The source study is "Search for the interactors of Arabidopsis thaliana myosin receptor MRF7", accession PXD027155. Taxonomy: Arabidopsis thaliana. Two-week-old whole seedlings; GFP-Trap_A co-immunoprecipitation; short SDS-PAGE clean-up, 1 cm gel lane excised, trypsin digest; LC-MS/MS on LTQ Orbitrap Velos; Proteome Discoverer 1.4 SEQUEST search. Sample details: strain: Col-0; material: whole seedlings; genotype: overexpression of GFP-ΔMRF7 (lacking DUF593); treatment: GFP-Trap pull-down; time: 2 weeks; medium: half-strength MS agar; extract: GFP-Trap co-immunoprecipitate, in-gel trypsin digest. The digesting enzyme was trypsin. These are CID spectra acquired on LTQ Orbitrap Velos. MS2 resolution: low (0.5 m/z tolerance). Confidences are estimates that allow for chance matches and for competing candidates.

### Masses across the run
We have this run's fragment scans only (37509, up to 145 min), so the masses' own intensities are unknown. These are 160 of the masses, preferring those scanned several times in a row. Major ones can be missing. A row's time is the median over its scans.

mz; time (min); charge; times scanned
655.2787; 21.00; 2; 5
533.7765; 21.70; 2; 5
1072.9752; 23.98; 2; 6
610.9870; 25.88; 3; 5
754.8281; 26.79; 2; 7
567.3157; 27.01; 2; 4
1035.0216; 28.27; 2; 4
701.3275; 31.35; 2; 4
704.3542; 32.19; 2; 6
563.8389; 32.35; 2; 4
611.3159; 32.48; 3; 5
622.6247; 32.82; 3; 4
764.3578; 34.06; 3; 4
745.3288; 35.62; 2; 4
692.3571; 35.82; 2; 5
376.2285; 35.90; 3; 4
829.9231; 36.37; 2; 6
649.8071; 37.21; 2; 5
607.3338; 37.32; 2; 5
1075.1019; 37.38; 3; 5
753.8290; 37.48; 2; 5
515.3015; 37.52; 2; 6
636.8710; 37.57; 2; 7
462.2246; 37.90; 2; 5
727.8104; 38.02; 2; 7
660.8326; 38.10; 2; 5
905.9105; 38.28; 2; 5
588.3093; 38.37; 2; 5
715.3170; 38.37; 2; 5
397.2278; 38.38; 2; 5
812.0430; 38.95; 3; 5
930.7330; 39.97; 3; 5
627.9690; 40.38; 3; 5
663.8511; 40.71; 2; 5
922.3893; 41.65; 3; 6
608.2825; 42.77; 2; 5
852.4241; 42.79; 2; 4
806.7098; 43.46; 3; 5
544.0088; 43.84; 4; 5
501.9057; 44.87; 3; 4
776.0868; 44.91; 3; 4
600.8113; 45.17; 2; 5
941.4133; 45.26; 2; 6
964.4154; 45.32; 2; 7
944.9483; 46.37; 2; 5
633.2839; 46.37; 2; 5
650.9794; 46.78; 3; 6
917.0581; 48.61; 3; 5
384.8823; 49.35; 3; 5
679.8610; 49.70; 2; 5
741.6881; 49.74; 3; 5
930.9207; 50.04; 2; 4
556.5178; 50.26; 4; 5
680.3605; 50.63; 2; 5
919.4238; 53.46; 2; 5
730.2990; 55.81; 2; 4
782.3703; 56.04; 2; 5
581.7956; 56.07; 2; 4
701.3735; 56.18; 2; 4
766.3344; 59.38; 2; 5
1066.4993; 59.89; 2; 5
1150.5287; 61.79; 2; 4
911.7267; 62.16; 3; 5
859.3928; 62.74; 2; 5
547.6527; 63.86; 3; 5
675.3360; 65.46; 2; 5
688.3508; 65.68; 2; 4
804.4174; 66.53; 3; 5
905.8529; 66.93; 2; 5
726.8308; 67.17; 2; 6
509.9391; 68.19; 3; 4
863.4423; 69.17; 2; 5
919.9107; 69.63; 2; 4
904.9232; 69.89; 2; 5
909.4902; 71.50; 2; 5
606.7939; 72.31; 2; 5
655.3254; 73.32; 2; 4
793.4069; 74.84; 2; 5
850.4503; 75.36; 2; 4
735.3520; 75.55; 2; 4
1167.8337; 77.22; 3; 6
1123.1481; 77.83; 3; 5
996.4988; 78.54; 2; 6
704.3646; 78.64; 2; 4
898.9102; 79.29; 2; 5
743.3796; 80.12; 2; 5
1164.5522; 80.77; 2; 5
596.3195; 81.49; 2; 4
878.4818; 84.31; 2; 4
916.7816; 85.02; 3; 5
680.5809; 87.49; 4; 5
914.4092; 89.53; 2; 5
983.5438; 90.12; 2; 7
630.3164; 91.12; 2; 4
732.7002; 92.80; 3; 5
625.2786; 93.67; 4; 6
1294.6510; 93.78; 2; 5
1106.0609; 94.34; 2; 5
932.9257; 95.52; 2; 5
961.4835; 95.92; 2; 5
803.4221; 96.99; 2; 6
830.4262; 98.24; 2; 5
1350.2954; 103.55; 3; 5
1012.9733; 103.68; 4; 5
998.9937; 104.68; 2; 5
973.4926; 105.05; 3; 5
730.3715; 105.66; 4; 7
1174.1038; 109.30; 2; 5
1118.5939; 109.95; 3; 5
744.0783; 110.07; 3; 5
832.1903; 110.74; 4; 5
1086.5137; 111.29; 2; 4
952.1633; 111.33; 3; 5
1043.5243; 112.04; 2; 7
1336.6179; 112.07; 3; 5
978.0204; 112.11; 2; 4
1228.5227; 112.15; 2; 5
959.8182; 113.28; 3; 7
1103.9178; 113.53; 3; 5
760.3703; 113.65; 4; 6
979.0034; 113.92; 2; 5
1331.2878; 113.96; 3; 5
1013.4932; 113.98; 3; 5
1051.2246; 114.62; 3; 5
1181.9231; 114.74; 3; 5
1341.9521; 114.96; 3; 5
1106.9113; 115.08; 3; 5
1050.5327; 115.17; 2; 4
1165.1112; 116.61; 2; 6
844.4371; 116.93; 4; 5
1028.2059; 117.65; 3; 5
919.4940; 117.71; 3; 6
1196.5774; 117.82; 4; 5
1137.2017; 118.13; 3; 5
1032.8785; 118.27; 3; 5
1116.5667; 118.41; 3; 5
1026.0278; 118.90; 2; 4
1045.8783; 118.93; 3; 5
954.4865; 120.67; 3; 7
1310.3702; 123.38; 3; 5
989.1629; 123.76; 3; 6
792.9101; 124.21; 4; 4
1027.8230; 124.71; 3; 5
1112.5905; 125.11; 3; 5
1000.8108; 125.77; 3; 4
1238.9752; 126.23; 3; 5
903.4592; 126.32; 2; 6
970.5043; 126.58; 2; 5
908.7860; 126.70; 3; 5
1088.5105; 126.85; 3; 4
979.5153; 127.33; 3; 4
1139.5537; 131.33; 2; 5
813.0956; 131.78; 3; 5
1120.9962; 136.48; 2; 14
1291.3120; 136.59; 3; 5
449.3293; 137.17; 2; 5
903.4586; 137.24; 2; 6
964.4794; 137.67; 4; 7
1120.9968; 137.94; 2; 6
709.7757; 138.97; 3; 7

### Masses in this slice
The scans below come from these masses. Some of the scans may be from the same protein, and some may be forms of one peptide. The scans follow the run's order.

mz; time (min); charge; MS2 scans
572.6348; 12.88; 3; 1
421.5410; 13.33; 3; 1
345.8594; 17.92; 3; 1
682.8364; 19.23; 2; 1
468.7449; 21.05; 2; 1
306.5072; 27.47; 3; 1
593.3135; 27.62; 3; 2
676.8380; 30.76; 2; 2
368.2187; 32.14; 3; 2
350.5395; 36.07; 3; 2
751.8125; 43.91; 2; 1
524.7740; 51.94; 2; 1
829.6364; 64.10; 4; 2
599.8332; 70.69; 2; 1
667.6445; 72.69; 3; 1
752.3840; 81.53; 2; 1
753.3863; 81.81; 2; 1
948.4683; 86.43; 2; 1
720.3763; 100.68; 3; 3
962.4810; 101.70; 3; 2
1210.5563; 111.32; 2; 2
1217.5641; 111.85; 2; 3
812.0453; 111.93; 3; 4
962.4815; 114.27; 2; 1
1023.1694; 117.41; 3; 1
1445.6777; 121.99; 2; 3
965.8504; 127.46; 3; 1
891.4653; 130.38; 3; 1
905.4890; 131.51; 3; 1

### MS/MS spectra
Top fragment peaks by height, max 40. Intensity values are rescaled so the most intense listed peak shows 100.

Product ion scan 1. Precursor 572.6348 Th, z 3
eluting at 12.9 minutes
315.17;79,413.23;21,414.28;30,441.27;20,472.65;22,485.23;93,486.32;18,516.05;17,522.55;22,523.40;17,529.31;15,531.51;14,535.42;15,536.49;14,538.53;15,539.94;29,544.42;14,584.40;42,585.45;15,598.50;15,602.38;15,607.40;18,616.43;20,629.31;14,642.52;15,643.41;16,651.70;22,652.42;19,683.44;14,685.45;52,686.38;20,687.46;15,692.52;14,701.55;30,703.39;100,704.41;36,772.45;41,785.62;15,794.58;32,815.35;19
Fragment ions: 315.17 (y3 +PAK) | 414.28 (y4 +V) | 485.23 (y5 +A) | 584.40 (y6 +V) | 685.45 (y7 +T) | 772.45 (y8 +S) | 544.42 (y11 2+ +GEE) | 794.58 (y15 2+) | 629.31 (b5) | 815.35 (b7 +GE) | 472.65 (b8 2+ +E) | 616.43 (b11 2+ +STV) | 701.55 (b13 2+ +AV) | 607.40 (b11-H2O 2+) | 692.52 (b13-H2O 2+) | 516.05 (y10 2+ or b9 2+) | 785.62 (b15 2+ or y15-H2O 2+) | 486.32 (y5 iso1) | 585.45 (y6 iso1)
Rank 1: KNKEEGEESTVAVPAK [0.99]
From: DUF2996 family protein (NDHV, A8MR59)

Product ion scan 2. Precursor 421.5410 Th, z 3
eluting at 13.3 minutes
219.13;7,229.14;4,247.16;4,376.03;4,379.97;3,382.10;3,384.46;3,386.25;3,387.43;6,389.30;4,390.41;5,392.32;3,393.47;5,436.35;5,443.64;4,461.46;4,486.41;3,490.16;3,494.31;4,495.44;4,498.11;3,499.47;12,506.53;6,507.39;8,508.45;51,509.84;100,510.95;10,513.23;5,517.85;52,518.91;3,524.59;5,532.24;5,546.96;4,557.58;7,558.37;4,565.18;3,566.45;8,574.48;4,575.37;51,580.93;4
Fragment ions: 517.85 (y9 2+) | 575.37 (y10 2+ +D) | 229.14 (b2 +ID) | 392.32 (b3 +Y) | 508.45 (b9 2+) | 566.45 (y10-H2O 2+) | 499.47 (b9-H2O 2+)
Rank 1: IDYGHQEATTK [0.85]
From: Glutamate synthase 1 [NADH], chloroplastic (GLT1, Q9LV03)

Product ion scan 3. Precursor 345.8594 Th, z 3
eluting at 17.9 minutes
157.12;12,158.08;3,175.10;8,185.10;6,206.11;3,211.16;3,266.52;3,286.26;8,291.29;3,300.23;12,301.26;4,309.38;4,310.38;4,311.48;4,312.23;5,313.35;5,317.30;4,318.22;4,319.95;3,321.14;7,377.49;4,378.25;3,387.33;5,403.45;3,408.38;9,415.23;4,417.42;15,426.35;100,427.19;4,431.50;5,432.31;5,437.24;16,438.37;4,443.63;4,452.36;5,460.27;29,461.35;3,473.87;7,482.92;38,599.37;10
Fragment ions: 175.10 (y1 +R) | 437.24 (y3 +VY) | 426.35 (y6 2+ +REE) | 482.92 (y7 2+ +L) | 185.10 (b2 +AL) | 599.37 (b5 +REE) | 300.23 (b5 2+) | 417.42 (y6-H2O 2+) | 157.12 (a2 or y1-H2O) | 438.37 (y3 iso1)
Rank 1: ALREEVYR [0.99]
From: Organellar oligopeptidase A, chloroplastic/mitochondrial (OOP, Q94AM1) (or a close relative)

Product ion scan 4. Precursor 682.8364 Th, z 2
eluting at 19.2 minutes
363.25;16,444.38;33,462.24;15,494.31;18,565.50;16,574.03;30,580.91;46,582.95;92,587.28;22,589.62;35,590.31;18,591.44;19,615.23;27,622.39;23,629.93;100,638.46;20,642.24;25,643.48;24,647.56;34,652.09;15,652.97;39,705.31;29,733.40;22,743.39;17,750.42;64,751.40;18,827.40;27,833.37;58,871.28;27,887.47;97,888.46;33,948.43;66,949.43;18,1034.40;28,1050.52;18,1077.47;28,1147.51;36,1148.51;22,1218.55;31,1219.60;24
Fragment ions: 494.31 (y4) | 622.39 (y5 +Q) | 750.42 (y6 +Q) | 887.47 (y7 +H) | 444.38 (y7 2+) | 1050.52 (y8 +Y) | 582.95 (y9 2+ +N) | 647.56 (y10 2+ +E) | 615.23 (b5) | 743.39 (b6 +Q) | 871.28 (b7 +Q) | 1034.40 (b8 +Y) | 1147.51 (b9 +L) | 1218.55 (b10 +A) | 733.40 (y6-NH3) | 638.46 (y10-H2O 2+) | 587.28 (a5) | 751.40 (y6 iso1) | 888.46 (y7 iso1) | 1148.51 (b9 iso1) | 1219.60 (b10 iso1)
Rank 1: AENYHQQYLAK [0.99]
From: Peptide methionine sulfoxide reductase A4, chloroplastic (MSR4, P54150)

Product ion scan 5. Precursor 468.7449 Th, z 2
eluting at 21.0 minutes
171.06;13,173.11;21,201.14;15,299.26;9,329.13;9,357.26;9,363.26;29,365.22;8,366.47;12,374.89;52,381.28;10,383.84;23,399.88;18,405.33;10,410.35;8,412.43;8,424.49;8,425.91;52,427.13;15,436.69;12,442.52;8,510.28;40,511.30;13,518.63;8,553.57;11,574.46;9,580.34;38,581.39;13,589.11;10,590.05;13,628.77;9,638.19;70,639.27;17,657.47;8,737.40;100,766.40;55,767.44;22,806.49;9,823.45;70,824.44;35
Fragment ions: 365.22 (y3 +FAK) | 580.34 (y5 +SQ) | 766.40 (y7 +GE) | 383.84 (y7 2+) | 823.45 (y8 +G) | 412.43 (y8 2+) | 171.06 (b2 +LG) | 357.26 (b4 +GE) | 201.14 (y2-NH3) | 806.49 (y8-NH3) | 581.39 (y5 iso1) | 767.44 (y7 iso1) | 824.44 (y8 iso1)
Rank 1: LGGESQFAK [0.98]
From: Maf-like protein (At5g66550, A0A1P8BDL4)

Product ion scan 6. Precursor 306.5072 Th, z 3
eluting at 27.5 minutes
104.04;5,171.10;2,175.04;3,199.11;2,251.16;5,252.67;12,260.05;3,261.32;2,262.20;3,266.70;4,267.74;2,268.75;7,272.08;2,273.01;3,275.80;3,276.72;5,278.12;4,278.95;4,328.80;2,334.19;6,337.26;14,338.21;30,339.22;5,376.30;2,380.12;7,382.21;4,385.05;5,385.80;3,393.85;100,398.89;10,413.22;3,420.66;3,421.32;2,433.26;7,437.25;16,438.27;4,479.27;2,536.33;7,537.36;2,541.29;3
Fragment ions: 175.04 (y1 +R) | 338.21 (y2 +Y) | 437.25 (y3 +V) | 536.33 (y4 +V) | 337.26 (y5 2+ +H) | 393.85 (y6 2+ +L) | 382.21 (b3 +MLH) | 438.27 (y3 iso1) | 537.36 (y4 iso1)
Rank 1: MLHVVYR [0.99]
From: Probable lactoylglutathione lyase, chloroplastic (At1g67280, Q8W593)

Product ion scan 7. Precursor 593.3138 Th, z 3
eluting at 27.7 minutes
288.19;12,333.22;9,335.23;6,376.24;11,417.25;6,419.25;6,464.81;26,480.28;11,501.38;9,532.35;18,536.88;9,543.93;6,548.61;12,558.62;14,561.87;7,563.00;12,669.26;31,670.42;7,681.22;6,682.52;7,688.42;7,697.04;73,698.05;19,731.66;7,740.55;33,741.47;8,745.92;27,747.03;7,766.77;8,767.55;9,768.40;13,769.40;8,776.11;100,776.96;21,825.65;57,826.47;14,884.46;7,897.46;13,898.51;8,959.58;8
Fragment ions: 288.19 (y2 +LR) | 417.25 (y3 +E) | 532.35 (y4 +D) | 669.26 (y5 +H) | 335.23 (y5 2+) | 768.40 (y6 +V) | 897.46 (y7 +E) | 548.61 (y9 2+ +AQ) | 697.04 (y12 2+ +PAQ) | 740.55 (y13 2+ +S) | 776.11 (y14 2+ +A) | 825.65 (y15 2+ +V) | 682.52 (b7) | 681.22 (b13 2+) | 745.92 (b14 2+ +E) | 670.42 (y5 iso1) | 769.40 (y6 iso1) | 898.51 (y7 iso1)
Rank 1: KVASPAQAQEVHDELR [0.99]
From: Triosephosphate isomerase, cytosolic (CTIMC, P48491)

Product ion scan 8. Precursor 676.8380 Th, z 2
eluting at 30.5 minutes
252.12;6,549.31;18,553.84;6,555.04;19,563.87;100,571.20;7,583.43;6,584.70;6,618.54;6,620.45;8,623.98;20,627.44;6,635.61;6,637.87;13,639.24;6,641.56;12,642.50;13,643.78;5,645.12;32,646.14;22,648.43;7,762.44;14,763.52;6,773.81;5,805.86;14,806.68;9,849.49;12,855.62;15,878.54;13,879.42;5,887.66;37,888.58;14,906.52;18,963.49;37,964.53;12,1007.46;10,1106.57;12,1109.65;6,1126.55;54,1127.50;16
Fragment ions: 549.31 (y5) | 762.44 (y7 +VN) | 849.49 (y8 +S) | 906.52 (y9 +G) | 963.49 (y10 +G) | 1126.55 (y11 +Y) | 563.87 (y11 2+) | 620.45 (y12 2+ +I) | 1109.65 (y11-NH3) | 555.04 (y11-H2O 2+) | 763.52 (y7 iso1) | 964.53 (y10 iso1) | 1127.50 (y11 iso1)
Rank 1: IIYGGSVNGGNC[Propionamide]K [0.70]
From: Triosephosphate isomerase, cytosolic (CTIMC, P48491), if the peptide is right

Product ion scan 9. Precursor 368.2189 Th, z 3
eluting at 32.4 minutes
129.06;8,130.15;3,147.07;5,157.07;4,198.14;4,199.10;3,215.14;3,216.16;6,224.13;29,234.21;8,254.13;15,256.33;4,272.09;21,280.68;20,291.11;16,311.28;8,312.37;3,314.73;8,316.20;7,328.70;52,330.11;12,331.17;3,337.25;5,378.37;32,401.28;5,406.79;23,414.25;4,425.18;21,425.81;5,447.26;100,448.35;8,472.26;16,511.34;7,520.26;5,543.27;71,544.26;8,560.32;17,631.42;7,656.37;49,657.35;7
Fragment ions: 147.07 (y1 +K) | 234.21 (y2 +S) | 291.11 (y3 +G) | 447.26 (y5 +VG) | 224.13 (y5 2+) | 560.32 (y6 +I) | 280.68 (y6 2+) | 631.42 (y7 +A) | 316.20 (y7 2+) | 425.18 (y9 2+ +FA) | 254.13 (b2 +RP) | 401.28 (b3 +F) | 472.26 (b4 +A) | 543.27 (b5 +A) | 272.09 (b5 2+) | 656.37 (b6 +I) | 328.70 (b6 2+) | 378.37 (b7 2+ +V) | 406.79 (b8 2+ +G) | 216.16 (y2-H2O) | 330.11 (y4-H2O) | 448.35 (y5 iso1) | 544.26 (b5 iso1) | 657.35 (b6 iso1)
Rank 1: RPFAAIVGGSK [0.99]
From: Phosphoglycerate kinase 1, chloroplastic (PGK1, Q9LD57) (or a close relative)

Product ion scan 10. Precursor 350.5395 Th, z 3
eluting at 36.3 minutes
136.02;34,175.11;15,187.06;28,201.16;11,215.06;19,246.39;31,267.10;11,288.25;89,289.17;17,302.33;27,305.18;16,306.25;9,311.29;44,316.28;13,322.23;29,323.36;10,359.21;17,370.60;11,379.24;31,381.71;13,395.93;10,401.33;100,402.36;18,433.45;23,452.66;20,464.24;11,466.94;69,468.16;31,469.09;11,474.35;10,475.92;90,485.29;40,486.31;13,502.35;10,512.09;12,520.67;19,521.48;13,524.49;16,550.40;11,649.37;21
Fragment ions: 175.11 (y1 +R) | 288.25 (y2 +L) | 401.33 (y3 +L) | 550.40 (b5) | 649.37 (b6 +V) | 381.71 (b7 2+ +L) | 136.02 (Y immonium) | 402.36 (y3 iso1)
Rank 1: YLTDGVLLR [0.40] or EYAVSVLLR [0.25] or VKEYELLR [0.15]
Different peptides fit this precursor.

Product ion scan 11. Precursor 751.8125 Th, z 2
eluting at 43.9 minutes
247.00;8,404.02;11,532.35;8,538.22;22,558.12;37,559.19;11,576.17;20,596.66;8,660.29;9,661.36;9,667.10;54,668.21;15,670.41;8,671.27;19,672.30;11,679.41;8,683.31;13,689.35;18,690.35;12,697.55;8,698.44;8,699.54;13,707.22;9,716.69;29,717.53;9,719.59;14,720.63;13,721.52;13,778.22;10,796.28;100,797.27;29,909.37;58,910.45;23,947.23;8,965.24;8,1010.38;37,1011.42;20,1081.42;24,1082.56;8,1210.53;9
Fragment ions: 538.22 (y4) | 667.10 (y5 +E) | 796.28 (y6 +E) | 909.37 (y7 +L) | 1010.38 (y8 +T) | 1081.42 (y9 +A) | 1210.53 (y10 +E) | 707.22 (b6) | 965.24 (b8 +EE) | 778.22 (y6-H2O) | 532.35 (y9-H2O 2+) | 596.66 (y10-H2O 2+) | 576.17 (b5-H2O) | 689.35 (b6-H2O) | 668.21 (y5 iso1) | 797.27 (y6 iso1) | 910.45 (y7 iso1) | 1011.42 (y8 iso1) | 1082.56 (y9 iso1)
Rank 1: EYEATLEEC[Carbamidomethyl]C[Carbamidomethyl]AK [0.99]
From: Albumin (ALB, P02769, Bos taurus), a common contaminant

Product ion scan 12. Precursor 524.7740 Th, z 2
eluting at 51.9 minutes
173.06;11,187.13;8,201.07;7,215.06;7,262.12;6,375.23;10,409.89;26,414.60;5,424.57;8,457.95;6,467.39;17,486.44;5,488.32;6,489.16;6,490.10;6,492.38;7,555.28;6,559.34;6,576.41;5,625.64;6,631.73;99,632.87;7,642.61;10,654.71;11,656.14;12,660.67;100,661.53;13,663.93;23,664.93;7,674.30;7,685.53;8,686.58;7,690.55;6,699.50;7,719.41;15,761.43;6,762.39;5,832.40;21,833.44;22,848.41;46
Fragment ions: 262.12 (y2 +DK) | 375.23 (y3 +I) | 488.32 (y4 +I) | 559.34 (y5 +A) | 719.41 (y6 +C[Carbamidomethyl]) | 848.41 (y7 +E) | 424.57 (y7 2+) | 201.07 (b2 +SI) | 674.30 (b6) | 173.06 (a2)
Rank 1: SIEC[Carbamidomethyl]AIIDK [0.99]
From: Glutamate synthase 1 [NADH], chloroplastic (GLT1, Q9LV03)

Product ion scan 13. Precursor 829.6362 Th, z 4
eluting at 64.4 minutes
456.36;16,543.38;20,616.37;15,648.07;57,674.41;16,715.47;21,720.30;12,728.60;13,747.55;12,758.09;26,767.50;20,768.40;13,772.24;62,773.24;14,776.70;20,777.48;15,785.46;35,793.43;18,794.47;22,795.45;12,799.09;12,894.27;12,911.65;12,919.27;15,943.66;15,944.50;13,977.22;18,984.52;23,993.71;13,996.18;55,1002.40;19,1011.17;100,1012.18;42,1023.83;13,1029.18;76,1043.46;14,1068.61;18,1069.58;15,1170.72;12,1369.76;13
Fragment ions: 616.37 (y5) | 911.65 (y8 +TGH) | 456.36 (y8 2+) | 1170.72 (y11 +TGT) | 715.47 (y13 2+ +VC[Carbamidomethyl]) | 919.27 (y16 2+ +YED) | 1011.17 (y18 2+ +PS) | 674.41 (y18 3+) | 758.09 (y20 3+ +HN) | 996.18 (y27 3+) | 1029.18 (y28 3+ +V) | 1043.46 (b10) | 648.07 (b12 2+ +HN) | 943.66 (b17 2+) | 793.43 (y7-NH3)
Rank 1: TEVGYSHGIVHNPSYEDVC[Carbamidomethyl]TGTTGHNEVVR picked at isotope +1 [0.40] or TEVGYSHGIVHN[Deamidated]PSYEDVC[Carbamidomethyl]TGTTGHNEVVR [0.40]
A deamidated peptide is hard to tell from a heavier isotope of the unmodified one.
From: Peptide methionine sulfoxide reductase A4, chloroplastic (MSR4, P54150), if the peptide is right

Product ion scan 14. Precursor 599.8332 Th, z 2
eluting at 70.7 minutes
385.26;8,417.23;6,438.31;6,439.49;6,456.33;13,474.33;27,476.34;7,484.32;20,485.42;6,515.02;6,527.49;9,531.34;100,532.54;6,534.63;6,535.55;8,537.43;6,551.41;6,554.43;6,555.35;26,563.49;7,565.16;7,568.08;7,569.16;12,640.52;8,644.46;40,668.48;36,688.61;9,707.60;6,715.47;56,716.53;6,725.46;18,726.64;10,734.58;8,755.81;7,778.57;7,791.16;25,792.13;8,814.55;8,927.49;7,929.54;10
Fragment ions: 417.23 (y3 +NQR) | 474.33 (y4 +G) | 531.34 (y5 +G) | 644.46 (y6 +I) | 715.47 (y7 +A) | 814.55 (y8 +V) | 929.54 (y9 +D) | 515.02 (y10 2+ +V) | 385.26 (b4) | 484.32 (b5 +V) | 555.35 (b6 +A) | 668.48 (b7 +I) | 725.46 (b8 +G) | 537.43 (b6-H2O) | 707.60 (b8-H2O) | 640.52 (a7) | 456.33 (a5 or y4-H2O) | 485.42 (b5 iso1) | 532.54 (y5 iso1) | 716.53 (y7 iso1) | 726.64 (b8 iso1)
Rank 1: GLVDVAIGGNQR [0.99]
From: Putative serine protease-like protein (Q8RWB6)

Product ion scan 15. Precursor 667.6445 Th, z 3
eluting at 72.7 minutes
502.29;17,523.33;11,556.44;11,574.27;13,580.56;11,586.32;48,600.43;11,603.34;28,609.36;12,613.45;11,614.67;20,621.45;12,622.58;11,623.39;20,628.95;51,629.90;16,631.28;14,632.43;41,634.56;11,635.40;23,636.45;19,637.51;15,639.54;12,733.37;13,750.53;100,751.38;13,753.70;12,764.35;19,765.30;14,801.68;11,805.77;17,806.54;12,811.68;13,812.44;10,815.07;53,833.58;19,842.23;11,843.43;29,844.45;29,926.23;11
Fragment ions: 833.58 (y6) | 523.33 (y8 2+ +PD) | 628.95 (y10 2+ +PN) | 750.53 (y12 2+ +WG) | 815.07 (y13 2+ +E) | 586.32 (y14 3+ +K) | 502.29 (b4) | 842.23 (b7 +WGP)
Rank 1: DEKEWGPNPDEFRPER [0.90]
From: Cytochrome P450 83A1 (CYP83A1, P48421)

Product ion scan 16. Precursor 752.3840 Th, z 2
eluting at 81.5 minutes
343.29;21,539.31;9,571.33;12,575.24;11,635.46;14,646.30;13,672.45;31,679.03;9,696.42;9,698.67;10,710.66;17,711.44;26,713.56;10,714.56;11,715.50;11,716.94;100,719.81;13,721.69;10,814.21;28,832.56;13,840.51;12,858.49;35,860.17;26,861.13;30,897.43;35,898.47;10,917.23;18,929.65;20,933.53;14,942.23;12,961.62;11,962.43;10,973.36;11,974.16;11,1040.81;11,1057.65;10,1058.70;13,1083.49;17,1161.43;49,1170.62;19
Fragment ions: 343.29 (y3 +PVK) | 571.33 (y5 +DL) | 672.45 (y6 +T) | 858.49 (y8 +SV) | 929.65 (y9 +A) | 1058.70 (y10 +E) | 575.24 (b5) | 646.30 (b6 +A) | 832.56 (b8 +SV) | 933.53 (b9 +T) | 1161.43 (b11 +DL) | 840.51 (y8-H2O)
Rank 1: [Acetyl]-SSTQEASVTDLPVK [0.90]
From: Spermidine synthase 2 (SPDSYN2, O48661)

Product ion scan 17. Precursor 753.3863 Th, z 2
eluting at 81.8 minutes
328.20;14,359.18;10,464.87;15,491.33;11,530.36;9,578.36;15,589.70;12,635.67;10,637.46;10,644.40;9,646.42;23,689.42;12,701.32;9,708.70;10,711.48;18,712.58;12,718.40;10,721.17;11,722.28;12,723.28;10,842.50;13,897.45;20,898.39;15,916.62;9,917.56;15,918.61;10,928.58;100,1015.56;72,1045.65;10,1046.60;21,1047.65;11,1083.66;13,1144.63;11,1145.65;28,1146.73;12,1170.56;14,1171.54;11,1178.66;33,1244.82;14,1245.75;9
Fragment ions: 928.58 (y8) | 464.87 (y8 2+) | 1015.56 (y9 +S) | 1178.66 (y10 +Y) | 646.42 (y11 2+ +I) | 328.20 (b3 +DVI) | 491.33 (b4 +Y) | 578.36 (b5 +S) | 1145.65 (b10) | 1146.73 (b10 iso1)
Rank 1: DVIYSPENNLSVR [0.99]
From: Probable carboxylesterase 5 (CXE5, Q9FX94)

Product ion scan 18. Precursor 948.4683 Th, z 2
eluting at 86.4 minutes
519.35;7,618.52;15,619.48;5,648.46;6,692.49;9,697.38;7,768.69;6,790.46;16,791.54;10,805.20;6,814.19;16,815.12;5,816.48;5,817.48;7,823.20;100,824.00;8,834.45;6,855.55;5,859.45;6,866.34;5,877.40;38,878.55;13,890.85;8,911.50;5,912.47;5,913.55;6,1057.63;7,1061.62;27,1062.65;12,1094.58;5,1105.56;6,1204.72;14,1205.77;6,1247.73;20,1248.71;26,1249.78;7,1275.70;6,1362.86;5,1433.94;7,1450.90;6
Fragment ions: 692.49 (y6) | 791.54 (y7 +V) | 1057.63 (y9 +EH) | 1204.72 (y10 +F) | 1275.70 (y11 +A) | 1362.86 (y12 +S) | 1105.56 (b12) | 1205.77 (y10 iso1)
Rank 1: GGTSGSSSAFEHVFVGEIK [0.90]
From: Putative serine protease-like protein (Q8RWB6)

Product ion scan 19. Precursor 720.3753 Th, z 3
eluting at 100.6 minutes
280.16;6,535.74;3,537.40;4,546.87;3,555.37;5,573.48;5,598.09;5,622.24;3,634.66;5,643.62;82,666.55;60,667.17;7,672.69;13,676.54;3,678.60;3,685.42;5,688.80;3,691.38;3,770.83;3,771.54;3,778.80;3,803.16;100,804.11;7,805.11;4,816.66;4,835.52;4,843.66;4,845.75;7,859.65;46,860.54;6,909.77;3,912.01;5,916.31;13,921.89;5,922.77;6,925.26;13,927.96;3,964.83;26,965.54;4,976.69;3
Fragment ions: 598.09 (y9 2+) | 803.16 (y13 2+) | 859.65 (y14 2+ +I) | 916.31 (y15 2+ +L) | 964.83 (y16 2+ +P) | 643.62 (y16 3+) | 672.69 (y17 3+ +S) | 555.37 (b6) | 965.54 (b10) | 666.55 (y17-H2O 3+) | 537.40 (b6-H2O)
Rank 1: SGSPLIPLAEFREPEIM[Oxidation]EK [0.80]
From: hypothetical protein (AXX17_At3g48390, A0A384LEC5), if the peptide is right

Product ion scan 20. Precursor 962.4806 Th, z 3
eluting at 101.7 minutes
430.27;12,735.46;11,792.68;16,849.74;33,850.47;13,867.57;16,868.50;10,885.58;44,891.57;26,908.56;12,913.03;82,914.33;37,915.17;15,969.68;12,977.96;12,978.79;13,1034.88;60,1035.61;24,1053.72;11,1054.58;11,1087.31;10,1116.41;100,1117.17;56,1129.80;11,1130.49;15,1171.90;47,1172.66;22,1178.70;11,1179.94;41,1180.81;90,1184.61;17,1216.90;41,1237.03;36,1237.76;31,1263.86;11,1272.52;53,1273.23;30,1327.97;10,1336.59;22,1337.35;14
Fragment ions: 430.27 (y4) | 792.68 (y14 2+) | 849.74 (y15 2+ +N) | 914.33 (y16 2+ +E) | 977.96 (y17 2+ +Q) | 1034.88 (y18 2+ +I) | 1116.41 (y19 2+ +Y) | 1179.94 (y20 2+ +Q) | 1237.03 (y21 2+ +L) | 1272.52 (y22 2+ +A) | 1336.59 (y23 2+ +Q) | 969.68 (y9 or y17-NH3 2+)
Rank 1: TLQALQYIQENPDE[Methyl]VC[Carbamidomethyl]PAGWKPGEK [0.45] or TLQALQYIQENPD[Methyl]EVC[Carbamidomethyl]PAGWKPGEK [0.25] or TLQALQYIQE[Methyl]NPDEVC[Carbamidomethyl]PAGWKPGEK [0.05]
The fragments leave the site open.
From: 2-Cys peroxiredoxin BAS1, chloroplastic (BAS1, Q96291), if the peptide is right

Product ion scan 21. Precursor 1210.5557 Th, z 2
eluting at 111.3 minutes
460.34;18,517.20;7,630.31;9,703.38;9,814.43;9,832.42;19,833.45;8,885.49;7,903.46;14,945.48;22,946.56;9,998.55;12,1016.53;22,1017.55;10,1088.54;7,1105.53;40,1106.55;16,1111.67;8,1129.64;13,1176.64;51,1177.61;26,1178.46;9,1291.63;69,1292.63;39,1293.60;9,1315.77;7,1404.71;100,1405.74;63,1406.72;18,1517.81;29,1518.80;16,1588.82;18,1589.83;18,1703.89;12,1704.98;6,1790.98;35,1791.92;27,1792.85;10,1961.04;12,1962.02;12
Fragment ions: 460.34 (y4) | 703.38 (y6 +QD) | 945.48 (y8 +LE) | 1105.53 (y9 +C[Carbamidomethyl]) | 1176.64 (y10 +A) | 1291.63 (y11 +D) | 1404.71 (y12 +L) | 1517.81 (y13 +I) | 1703.89 (y15 +DA) | 1790.98 (y16 +S) | 517.20 (b4) | 630.31 (b5 +I) | 903.46 (b8 +SDA) | 1016.53 (b9 +I) | 1129.64 (b10 +L) | 1315.77 (b12 +DA) | 1961.04 (b17) | 1088.54 (y9-NH3) | 885.49 (b8-H2O) | 998.55 (b9-H2O) | 1111.67 (b10-H2O) | 814.43 (b7-H2O or y7-H2O) | 832.42 (y7 or b7) | 1588.82 (y14 or b14) | 946.56 (y8 iso1) | 1017.55 (b9 iso1) | 1106.55 (y9 iso1) | 1177.61 (y10 iso1) | 1292.63 (y11 iso1) | 1405.74 (y12 iso1) | 1518.80 (y13 iso1) | 1704.98 (y15 iso1) | 1791.92 (y16 iso1) | 1962.02 (b17 iso1)
Rank 1: LC[Carbamidomethyl]DQISDAILDAC[Carbamidomethyl]LEQDPESK [0.99]
From: S-adenosylmethionine synthase 3 (METK3, Q9SJL8) (or a close relative)

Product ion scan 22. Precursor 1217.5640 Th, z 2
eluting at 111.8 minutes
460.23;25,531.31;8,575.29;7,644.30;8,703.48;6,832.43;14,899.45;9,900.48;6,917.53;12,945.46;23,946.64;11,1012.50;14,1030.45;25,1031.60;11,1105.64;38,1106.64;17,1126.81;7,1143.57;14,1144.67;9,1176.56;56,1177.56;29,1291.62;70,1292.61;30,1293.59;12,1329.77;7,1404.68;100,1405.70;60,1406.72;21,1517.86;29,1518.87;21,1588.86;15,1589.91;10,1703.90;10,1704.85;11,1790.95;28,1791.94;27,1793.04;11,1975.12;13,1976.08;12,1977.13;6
Fragment ions: none made
Rank 1: no peptide assigned

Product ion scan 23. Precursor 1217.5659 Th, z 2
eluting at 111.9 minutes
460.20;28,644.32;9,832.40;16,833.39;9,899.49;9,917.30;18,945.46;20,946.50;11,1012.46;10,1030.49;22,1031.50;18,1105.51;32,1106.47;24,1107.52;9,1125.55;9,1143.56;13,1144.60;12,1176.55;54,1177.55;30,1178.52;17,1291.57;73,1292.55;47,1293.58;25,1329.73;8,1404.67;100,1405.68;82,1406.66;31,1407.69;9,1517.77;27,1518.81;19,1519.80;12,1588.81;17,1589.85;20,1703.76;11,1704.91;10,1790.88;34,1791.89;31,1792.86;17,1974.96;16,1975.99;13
Fragment ions: none made
Rank 1: not identified

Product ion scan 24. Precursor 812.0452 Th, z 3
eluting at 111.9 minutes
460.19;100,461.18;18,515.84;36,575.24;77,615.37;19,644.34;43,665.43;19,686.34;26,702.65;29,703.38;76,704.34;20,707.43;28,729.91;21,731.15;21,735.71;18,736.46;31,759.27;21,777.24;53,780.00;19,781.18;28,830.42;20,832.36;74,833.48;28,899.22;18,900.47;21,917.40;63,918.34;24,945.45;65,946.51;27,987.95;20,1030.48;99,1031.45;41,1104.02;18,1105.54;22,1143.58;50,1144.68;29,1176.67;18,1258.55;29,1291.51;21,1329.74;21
Fragment ions: none made
Rank 1: no peptide assigned

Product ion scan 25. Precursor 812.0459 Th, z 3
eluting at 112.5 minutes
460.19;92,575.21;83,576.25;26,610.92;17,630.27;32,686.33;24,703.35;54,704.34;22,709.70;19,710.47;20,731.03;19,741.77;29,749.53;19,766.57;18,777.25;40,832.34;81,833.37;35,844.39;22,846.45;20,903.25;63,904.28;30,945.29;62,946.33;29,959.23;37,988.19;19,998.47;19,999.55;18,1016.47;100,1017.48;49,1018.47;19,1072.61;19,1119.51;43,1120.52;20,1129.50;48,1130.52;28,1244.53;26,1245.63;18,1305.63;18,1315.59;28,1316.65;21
Compared with scan 21, the neutral mass is about 14.02 Da heavier. Shared peaks include that scan's b5, b9, b10, b12, y4, y6 and y8. Moved by the same mass: scan 21's y9 to 1119.51, y11 to 1305.63.
Fragment ions: 460.19 (y4) | 575.21 (y5 +D) | 703.35 (y6 +Q) | 945.29 (y8 +LE) | 1119.51 (y9 +C[Propionamide]) | 1305.63 (y11 +DA) | 709.70 (y12 2+ +L) | 766.57 (y13 2+ +I) | 959.23 (y17 2+) | 630.27 (b5) | 1016.47 (b9) | 1129.50 (b10 +L) | 1244.53 (b11 +D) | 1315.59 (b12 +A) | 988.19 (b17 2+) | 686.33 (y6-NH3) | 998.47 (b9-H2O) | 832.34 (y7 or b7) | 903.25 (y16 2+ or b8) | 576.25 (y5 iso1) | 704.34 (y6 iso1) | 946.33 (y8 iso1) | 1017.48 (b9 iso1) | 1120.52 (y9 iso1) | 1130.52 (b10 iso1) | 1245.63 (b11 iso1) | 1316.65 (b12 iso1)
Rank 1: LC[Carbamidomethyl]DQISDAILDAC[Propionamide]LEQDPESK [0.90]
From: S-adenosylmethionine synthase 3 (METK3, Q9SJL8) (or a close relative)

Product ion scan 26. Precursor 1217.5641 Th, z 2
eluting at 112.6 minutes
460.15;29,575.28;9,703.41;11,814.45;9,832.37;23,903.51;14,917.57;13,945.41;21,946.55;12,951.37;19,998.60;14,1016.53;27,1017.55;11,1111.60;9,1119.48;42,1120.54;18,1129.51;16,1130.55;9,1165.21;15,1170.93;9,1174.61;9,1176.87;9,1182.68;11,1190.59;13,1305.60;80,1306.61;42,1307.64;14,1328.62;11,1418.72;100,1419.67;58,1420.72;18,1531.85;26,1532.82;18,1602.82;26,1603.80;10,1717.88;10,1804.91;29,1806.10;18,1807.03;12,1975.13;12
The same neutral mass as scan 25, at another charge and at about the same time. Recurring here: scan 25's b9, b10, y4, y5, y6, y8, y9 and y11.
Fragment ions: 460.15 (y4) | 575.28 (y5 +D) | 703.41 (y6 +Q) | 945.41 (y8 +LE) | 1119.48 (y9 +C[Propionamide]) | 1190.59 (y10 +A) | 1305.60 (y11 +D) | 1418.72 (y12 +L) | 1531.85 (y13 +I) | 1717.88 (y15 +DA) | 1804.91 (y16 +S) | 903.51 (b8) | 1016.53 (b9 +I) | 1129.51 (b10 +L) | 998.60 (b9-H2O) | 1111.60 (b10-H2O) | 814.45 (y7-H2O or b7-H2O) | 832.37 (y7 or b7) | 1602.82 (y14 or b14) | 946.55 (y8 iso1) | 1017.55 (b9 iso1) | 1120.54 (y9 iso1) | 1130.55 (b10 iso1) | 1306.61 (y11 iso1) | 1419.67 (y12 iso1) | 1532.82 (y13 iso1) | 1806.10 (y16 iso1)
Rank 1: LC[Carbamidomethyl]DQISDAILDAC[Propionamide]LEQDPESK [0.90]
From: S-adenosylmethionine synthase 3 (METK3, Q9SJL8) (or a close relative)

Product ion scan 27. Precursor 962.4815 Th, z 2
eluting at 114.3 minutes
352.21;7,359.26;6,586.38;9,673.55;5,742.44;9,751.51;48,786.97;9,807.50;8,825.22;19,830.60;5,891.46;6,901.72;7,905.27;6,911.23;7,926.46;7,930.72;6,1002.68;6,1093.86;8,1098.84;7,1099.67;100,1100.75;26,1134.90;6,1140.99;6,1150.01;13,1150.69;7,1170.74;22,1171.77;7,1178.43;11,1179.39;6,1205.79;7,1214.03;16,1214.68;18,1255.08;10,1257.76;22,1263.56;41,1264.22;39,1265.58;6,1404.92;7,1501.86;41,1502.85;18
Fragment ions: 673.55 (y7) | 1002.68 (y10 +AEE) | 1099.67 (y11 +P) | 1170.74 (y12 +A) | 1257.76 (y13 +S) | 1404.92 (y14 +F) | 1501.86 (y15 +P) | 751.51 (y15 2+) | 786.97 (y16 2+ +A) | 352.21 (b3 +MGY) | 742.44 (y15-H2O 2+) | 807.50 (b8-H2O) | 1100.75 (y11 iso1) | 1171.77 (y12 iso1) | 1502.85 (y15 iso1)
Rank 1: MGYAPFSAPAEEAAISALK [0.90]
From: Probable elongation factor 1-gamma 2 (At1g57720, Q9FVT2)

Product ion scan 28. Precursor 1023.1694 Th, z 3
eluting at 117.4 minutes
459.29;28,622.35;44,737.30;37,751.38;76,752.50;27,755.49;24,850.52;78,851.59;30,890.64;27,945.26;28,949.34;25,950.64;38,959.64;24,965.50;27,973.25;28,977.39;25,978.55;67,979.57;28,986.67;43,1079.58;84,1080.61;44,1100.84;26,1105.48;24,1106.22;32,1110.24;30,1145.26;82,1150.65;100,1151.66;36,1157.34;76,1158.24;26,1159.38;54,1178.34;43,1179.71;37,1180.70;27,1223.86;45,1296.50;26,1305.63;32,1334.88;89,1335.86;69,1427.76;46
Fragment ions: 459.29 (y4) | 622.35 (y5 +Y) | 751.38 (y6 +E) | 850.52 (y7 +V) | 978.55 (y8 +Q) | 1079.58 (y9 +T) | 1150.65 (y10 +A) | 1427.76 (y13 +GGY) | 945.26 (y17 2+) | 1157.34 (y21 2+) | 755.49 (b7) | 965.50 (b9 +PL) | 1179.71 (b11 +TL) | 959.64 (b18 2+) | 1159.38 (b22 2+) | 1223.86 (b23 2+ +E) | 950.64 (b18-H2O 2+) | 1100.84 (b21-H2O 2+) | 752.50 (y6 iso1) | 851.59 (y7 iso1) | 979.57 (y8 iso1) | 1080.61 (y9 iso1) | 1151.66 (y10 iso1) | 1180.70 (b11 iso1)
Rank 1: THTQDATPLTLGQEFGGYATQVEYGLNR [0.90]
From: Fumarate hydratase 2 (FUM2, Q9FI53)

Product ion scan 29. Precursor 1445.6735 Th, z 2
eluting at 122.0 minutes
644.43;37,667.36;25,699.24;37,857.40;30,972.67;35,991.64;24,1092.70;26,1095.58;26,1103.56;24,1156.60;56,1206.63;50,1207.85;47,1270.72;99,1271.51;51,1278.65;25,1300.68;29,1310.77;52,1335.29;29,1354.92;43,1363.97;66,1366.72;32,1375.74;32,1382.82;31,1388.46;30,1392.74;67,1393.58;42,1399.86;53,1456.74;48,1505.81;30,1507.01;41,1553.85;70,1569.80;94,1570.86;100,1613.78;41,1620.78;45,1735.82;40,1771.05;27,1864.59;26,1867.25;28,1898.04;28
Fragment ions: 699.24 (y5) | 1156.60 (y10) | 1270.72 (y11 +N) | 1456.74 (y12 +W) | 1569.80 (y13 +I) | 1898.04 (y16 +QTV) | 1620.78 (b14) | 1103.56 (b10-H2O) | 1570.86 (y13 iso1)
Rank 1: TFNEALDTTQTVIWNGPM[Oxidation]GVFEM[Oxidation]EK [0.90]
From: Phosphoglycerate kinase 1, chloroplastic (PGK1, Q9LD57)

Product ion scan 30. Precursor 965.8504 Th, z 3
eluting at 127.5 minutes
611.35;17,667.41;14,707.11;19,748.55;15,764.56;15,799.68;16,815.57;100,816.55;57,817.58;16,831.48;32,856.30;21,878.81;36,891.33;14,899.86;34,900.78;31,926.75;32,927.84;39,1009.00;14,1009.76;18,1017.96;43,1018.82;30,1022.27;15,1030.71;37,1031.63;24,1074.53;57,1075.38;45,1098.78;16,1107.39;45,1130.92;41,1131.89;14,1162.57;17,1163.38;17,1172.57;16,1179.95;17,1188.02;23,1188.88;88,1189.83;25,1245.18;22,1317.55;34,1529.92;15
Fragment ions: 815.57 (y7) | 1030.71 (y9 +SK) | 707.11 (y13 2+) | 799.68 (y15 2+ +AN[Deamidated]) | 856.30 (y16 2+ +L) | 899.86 (y17 2+ +S) | 1017.96 (y19 2+ +VH) | 1074.53 (y20 2+ +L) | 1130.92 (y21 2+ +I) | 1188.88 (y22 2+ +D) | 1245.18 (y23 2+ +I) | 927.84 (y26 3+ +FGS) | 1009.00 (y19-H2O 2+) | 748.55 (b7 or y21-H2O 3+) | 764.56 (y14 2+ or b22 3+) | 878.81 (y25 3+ or b25 3+) | 1317.55 (y25 2+ or b25 2+) | 816.55 (y7 iso1) | 1031.63 (y9 iso1)
Rank 1: DFGSIDILVHSLAN[Deamidated]GPEVSKPLLETSR [0.90]
From: Enoyl-[acyl-carrier-protein] reductase [NADH], chloroplastic (MOD1, Q9SLA8)

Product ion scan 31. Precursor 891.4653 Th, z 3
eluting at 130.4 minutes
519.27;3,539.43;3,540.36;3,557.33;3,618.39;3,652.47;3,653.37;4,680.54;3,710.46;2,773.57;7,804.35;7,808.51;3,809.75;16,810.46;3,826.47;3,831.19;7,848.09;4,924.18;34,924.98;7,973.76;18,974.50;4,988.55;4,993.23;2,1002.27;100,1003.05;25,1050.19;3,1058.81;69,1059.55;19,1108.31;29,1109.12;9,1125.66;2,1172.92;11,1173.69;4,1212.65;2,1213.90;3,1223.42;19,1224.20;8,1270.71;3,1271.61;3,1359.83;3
Fragment ions: 519.27 (y4) | 618.39 (y5 +V) | 804.35 (y6 +W) | 988.55 (y8 +LA) | 1125.66 (y9 +H) | 1212.65 (y10 +S) | 1359.83 (y11 +F) | 680.54 (y11 2+) | 773.57 (y13 2+ +SV) | 831.19 (y14 2+ +D) | 924.18 (y16 2+ +SV) | 973.76 (y17 2+ +V) | 1002.27 (y18 2+ +G) | 1058.81 (y19 2+ +L) | 1108.31 (y20 2+ +V) | 1172.92 (y21 2+ +E) | 1223.42 (y22 2+ +T) | 557.33 (b5) | 826.47 (b8 +LGV) | 539.43 (b5-H2O) | 652.47 (b6-H2O) | 653.37 (b6-NH3) | 710.46 (b7-NH3) | 808.51 (b8-H2O)
Rank 1: LNTEVLGVSVDSVFSHLAWVQTDR [0.99]
From: 2-Cys peroxiredoxin BAS1, chloroplastic (BAS1, Q96291) (or a close relative)

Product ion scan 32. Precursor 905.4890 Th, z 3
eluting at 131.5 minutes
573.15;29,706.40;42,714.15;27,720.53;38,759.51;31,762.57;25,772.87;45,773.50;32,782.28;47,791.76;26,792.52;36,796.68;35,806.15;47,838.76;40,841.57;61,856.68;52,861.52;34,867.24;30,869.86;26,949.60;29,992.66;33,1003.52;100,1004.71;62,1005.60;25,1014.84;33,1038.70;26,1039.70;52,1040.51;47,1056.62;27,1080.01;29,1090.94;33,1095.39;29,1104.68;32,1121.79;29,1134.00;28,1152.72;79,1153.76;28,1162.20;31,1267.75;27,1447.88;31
Fragment ions: 706.40 (y6) | 1003.52 (y9 +PTV) | 1104.68 (y10 +T) | 1267.75 (y11 +Y) | 782.28 (y14 2+ +PVV) | 838.76 (y15 2+ +L) | 1039.70 (b9) | 1152.72 (b10 +L) | 1447.88 (b13 +PVV) | 806.15 (b14 2+ +Y) | 856.68 (b15 2+ +T) | 1134.00 (b21 2+) | 1121.79 (y20-H2O 2+) | 1004.71 (y9 iso1) | 1153.76 (b10 iso1)
Rank 1: LLIDNVEELLPVVYTPTVGEAC[Propionamide]QK [0.35]
From: NADP-dependent malic enzyme 2 (NADP-ME2, Q9LYG3) (or a close relative), if the peptide is right

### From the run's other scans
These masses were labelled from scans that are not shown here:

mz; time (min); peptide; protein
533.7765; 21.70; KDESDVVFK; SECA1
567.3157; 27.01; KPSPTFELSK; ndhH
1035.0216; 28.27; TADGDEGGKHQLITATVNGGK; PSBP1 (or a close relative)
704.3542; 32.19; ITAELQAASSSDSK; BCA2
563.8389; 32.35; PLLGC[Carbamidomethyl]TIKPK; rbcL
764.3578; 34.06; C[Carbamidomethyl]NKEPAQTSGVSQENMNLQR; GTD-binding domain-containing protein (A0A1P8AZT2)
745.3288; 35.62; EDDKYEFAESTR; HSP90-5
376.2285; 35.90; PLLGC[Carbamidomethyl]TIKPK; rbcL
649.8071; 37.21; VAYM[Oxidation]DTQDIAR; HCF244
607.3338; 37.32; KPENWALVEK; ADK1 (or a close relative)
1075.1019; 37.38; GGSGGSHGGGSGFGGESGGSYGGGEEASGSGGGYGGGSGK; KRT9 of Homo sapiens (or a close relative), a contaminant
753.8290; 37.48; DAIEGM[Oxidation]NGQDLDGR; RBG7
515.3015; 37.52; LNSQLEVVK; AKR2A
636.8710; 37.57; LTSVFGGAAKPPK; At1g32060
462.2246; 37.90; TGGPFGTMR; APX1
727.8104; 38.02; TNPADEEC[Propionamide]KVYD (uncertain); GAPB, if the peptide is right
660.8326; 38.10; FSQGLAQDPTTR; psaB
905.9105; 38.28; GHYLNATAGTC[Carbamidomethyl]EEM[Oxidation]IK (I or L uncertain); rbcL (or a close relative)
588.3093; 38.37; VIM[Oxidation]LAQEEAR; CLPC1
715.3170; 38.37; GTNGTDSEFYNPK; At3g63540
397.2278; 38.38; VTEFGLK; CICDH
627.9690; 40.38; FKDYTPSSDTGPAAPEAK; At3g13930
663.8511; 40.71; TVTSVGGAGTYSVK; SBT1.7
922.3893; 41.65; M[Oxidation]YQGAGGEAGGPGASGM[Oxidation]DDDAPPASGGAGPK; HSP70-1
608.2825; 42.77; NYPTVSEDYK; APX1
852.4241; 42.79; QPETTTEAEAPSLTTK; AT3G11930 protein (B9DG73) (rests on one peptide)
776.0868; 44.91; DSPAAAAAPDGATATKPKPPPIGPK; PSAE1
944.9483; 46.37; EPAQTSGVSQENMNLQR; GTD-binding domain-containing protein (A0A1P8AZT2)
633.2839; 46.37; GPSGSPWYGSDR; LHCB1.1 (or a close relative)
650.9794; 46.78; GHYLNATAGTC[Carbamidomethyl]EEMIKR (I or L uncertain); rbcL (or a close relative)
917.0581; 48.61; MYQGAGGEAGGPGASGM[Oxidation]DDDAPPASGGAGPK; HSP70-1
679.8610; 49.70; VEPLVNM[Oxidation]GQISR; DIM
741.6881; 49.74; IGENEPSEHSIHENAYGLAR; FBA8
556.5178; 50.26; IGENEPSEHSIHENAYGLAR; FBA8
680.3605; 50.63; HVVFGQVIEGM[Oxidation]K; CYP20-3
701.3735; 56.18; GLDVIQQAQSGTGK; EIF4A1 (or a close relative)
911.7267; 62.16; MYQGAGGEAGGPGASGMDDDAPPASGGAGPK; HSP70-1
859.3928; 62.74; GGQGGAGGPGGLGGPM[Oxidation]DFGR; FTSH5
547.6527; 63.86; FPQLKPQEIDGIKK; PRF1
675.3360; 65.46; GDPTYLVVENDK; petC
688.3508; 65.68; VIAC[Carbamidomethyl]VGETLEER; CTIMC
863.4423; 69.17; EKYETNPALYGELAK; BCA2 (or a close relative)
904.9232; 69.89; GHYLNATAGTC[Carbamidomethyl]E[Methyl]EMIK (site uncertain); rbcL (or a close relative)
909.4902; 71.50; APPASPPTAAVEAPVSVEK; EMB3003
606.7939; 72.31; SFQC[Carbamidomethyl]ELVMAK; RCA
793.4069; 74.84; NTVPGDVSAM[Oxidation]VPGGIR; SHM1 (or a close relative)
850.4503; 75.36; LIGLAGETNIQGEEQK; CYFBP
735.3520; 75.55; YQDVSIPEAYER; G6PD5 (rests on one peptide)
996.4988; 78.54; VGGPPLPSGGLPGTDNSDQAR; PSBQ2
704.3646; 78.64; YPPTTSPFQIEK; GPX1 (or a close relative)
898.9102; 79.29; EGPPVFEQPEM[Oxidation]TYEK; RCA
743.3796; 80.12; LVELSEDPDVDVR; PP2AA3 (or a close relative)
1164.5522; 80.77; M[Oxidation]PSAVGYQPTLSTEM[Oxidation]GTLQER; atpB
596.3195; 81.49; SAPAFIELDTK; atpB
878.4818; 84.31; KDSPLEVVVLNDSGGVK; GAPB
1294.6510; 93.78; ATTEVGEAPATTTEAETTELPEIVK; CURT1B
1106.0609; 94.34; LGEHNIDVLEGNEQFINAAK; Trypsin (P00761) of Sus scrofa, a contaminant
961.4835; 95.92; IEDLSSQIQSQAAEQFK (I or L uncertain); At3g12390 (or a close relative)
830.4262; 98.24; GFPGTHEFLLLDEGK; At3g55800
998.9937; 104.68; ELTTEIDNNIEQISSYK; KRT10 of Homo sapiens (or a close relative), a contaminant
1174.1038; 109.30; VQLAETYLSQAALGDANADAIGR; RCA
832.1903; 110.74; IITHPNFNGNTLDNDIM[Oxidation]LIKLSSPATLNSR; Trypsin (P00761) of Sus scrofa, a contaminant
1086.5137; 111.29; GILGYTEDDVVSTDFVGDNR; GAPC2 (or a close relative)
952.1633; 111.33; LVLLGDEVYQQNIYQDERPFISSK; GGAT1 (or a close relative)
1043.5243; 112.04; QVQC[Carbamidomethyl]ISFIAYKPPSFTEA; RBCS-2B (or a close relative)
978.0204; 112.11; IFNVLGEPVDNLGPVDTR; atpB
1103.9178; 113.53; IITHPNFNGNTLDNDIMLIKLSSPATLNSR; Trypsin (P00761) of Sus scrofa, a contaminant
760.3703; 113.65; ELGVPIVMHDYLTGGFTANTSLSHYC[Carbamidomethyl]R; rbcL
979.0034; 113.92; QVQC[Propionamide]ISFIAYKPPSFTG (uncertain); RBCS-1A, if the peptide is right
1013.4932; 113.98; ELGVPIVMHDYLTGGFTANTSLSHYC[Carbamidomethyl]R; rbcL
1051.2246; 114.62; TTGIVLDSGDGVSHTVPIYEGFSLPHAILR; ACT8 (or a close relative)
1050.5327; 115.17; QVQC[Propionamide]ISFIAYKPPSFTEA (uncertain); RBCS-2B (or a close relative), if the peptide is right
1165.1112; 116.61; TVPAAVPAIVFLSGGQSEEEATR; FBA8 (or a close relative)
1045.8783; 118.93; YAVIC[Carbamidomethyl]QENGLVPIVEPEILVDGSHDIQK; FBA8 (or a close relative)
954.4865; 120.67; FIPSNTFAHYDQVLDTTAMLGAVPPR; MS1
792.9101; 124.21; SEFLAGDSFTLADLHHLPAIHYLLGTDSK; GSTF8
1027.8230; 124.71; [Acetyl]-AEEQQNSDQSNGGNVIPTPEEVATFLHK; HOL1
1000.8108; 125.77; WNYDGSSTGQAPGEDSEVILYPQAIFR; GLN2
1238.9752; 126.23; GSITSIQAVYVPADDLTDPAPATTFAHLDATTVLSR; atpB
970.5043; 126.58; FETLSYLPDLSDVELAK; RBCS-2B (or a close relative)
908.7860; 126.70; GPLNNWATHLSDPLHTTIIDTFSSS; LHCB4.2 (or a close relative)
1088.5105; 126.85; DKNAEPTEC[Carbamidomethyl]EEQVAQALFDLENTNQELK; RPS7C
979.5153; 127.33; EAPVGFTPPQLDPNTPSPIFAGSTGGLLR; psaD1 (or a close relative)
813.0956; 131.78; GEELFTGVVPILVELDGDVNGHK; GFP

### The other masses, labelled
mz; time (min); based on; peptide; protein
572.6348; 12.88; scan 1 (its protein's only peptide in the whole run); KNKEEGEESTVAVPAK; NDHV (rests on one peptide)
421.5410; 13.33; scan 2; IDYGHQEATTK; GLT1
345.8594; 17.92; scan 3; ALREEVYR; OOP (or a close relative)
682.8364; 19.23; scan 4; AENYHQQYLAK; MSR4
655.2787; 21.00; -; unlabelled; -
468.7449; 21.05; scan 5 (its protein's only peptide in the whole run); LGGESQFAK; Maf-like protein (A0A1P8BDL4) (rests on one peptide)
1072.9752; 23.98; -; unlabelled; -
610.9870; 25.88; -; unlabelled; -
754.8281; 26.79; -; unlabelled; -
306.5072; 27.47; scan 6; MLHVVYR; At1g67280
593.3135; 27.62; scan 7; KVASPAQAQEVHDELR; CTIMC
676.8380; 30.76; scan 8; IIYGGSVNGGNC[Propionamide]K (uncertain); CTIMC, if the peptide is right
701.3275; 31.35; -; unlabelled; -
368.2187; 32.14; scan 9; RPFAAIVGGSK; PGK1 (or a close relative)
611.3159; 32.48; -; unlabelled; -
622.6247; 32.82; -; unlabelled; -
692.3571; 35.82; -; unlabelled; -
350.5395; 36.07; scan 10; YLTDGVLLR (only a guess); -
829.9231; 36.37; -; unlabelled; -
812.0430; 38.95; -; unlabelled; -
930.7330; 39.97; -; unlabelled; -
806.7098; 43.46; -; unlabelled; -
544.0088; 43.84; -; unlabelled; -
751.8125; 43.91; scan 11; EYEATLEEC[Carbamidomethyl]C[Carbamidomethyl]AK; ALB of Bos taurus, a contaminant
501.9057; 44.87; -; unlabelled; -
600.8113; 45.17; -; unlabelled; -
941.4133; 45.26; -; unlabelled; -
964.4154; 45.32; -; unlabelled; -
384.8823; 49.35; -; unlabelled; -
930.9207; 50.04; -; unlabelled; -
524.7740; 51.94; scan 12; SIEC[Carbamidomethyl]AIIDK; GLT1
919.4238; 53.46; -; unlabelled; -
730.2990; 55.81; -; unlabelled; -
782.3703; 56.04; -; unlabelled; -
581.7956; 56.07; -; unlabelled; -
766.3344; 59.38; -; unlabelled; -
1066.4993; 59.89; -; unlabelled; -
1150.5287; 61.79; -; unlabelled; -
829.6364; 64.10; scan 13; TEVGYSHGIVHNPSYEDVC[Carbamidomethyl]TGTTGHNEVVR picked at isotope +1 (only a guess); MSR4, if the peptide is right
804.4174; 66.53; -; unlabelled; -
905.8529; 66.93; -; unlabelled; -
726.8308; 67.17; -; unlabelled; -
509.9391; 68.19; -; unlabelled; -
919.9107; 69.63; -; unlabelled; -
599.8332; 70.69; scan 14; GLVDVAIGGNQR; Putative serine protease-like protein (Q8RWB6)
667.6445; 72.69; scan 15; DEKEWGPNPDEFRPER; CYP83A1
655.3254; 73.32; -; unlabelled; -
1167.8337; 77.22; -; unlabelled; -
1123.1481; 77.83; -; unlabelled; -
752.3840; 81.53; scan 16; [Acetyl]-SSTQEASVTDLPVK; SPDSYN2
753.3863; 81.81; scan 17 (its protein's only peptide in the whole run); DVIYSPENNLSVR; CXE5 (rests on one peptide)
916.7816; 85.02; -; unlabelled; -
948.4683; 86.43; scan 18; GGTSGSSSAFEHVFVGEIK; Putative serine protease-like protein (Q8RWB6)
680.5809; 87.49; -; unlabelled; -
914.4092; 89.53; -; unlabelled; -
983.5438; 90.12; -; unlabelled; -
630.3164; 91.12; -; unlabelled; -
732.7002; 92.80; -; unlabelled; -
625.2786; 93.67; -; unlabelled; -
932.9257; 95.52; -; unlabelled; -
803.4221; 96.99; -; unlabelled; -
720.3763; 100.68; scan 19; SGSPLIPLAEFREPEIM[Oxidation]EK (uncertain); hypothetical protein (A0A384LEC5), if the peptide is right
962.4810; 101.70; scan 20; TLQALQYIQENPDE[Methyl]VC[Carbamidomethyl]PAGWKPGEK (only a guess); BAS1, if the peptide is right
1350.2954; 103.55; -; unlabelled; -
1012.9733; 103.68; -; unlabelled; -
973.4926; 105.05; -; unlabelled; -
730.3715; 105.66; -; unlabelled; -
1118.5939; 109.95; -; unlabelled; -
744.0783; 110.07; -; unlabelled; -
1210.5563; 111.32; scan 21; LC[Carbamidomethyl]DQISDAILDAC[Carbamidomethyl]LEQDPESK; METK3 (or a close relative)
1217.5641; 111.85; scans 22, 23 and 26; LC[Carbamidomethyl]DQISDAILDAC[Propionamide]LEQDPESK; METK3 (or a close relative)
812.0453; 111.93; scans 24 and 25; LC[Carbamidomethyl]DQISDAILDAC[Propionamide]LEQDPESK; METK3 (or a close relative)
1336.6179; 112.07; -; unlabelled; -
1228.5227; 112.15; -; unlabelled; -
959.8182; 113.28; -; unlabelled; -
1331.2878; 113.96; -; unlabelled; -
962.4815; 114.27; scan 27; MGYAPFSAPAEEAAISALK; At1g57720
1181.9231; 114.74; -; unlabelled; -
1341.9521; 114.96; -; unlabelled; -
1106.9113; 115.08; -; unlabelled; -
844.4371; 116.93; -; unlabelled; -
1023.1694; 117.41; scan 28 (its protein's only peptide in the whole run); THTQDATPLTLGQEFGGYATQVEYGLNR; FUM2 (rests on one peptide)
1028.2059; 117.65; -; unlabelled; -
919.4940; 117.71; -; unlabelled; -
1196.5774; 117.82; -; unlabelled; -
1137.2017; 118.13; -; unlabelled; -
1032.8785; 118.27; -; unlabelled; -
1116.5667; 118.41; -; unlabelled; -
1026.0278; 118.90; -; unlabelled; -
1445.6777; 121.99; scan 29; TFNEALDTTQTVIWNGPM[Oxidation]GVFEM[Oxidation]EK; PGK1
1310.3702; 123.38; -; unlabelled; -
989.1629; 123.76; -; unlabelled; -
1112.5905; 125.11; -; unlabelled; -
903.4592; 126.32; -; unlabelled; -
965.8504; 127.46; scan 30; DFGSIDILVHSLAN[Deamidated]GPEVSKPLLETSR; MOD1
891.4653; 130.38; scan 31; LNTEVLGVSVDSVFSHLAWVQTDR; BAS1 (or a close relative)
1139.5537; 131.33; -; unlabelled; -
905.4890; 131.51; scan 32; LLIDNVEELLPVVYTPTVGEAC[Propionamide]QK (only a guess); NADP-ME2 (or a close relative), if the peptide is right
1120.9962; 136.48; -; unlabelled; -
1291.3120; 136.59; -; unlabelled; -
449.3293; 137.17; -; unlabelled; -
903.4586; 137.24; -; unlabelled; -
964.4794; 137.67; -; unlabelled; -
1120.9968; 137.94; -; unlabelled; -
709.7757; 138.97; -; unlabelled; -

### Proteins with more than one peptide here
- Scans 2 and 12: 2 peptides of Glutamate synthase 1 [NADH], chloroplastic (GLT1, Q9LV03). These scans cover residues 1820-1828 and 2043-2053 of its 2208 residues.
- Scans 9 and 29: 2 peptides of Phosphoglycerate kinase 1, chloroplastic (PGK1, Q9LD57). These scans cover residues 267-277 and 382-406 of its 481 residues. 1 of the peptides could also come from a close relative.
- Scans 14 and 18: 2 peptides of Putative serine protease-like protein (Q8RWB6). These scans cover residues 7-18 and 299-317 of its 434 residues.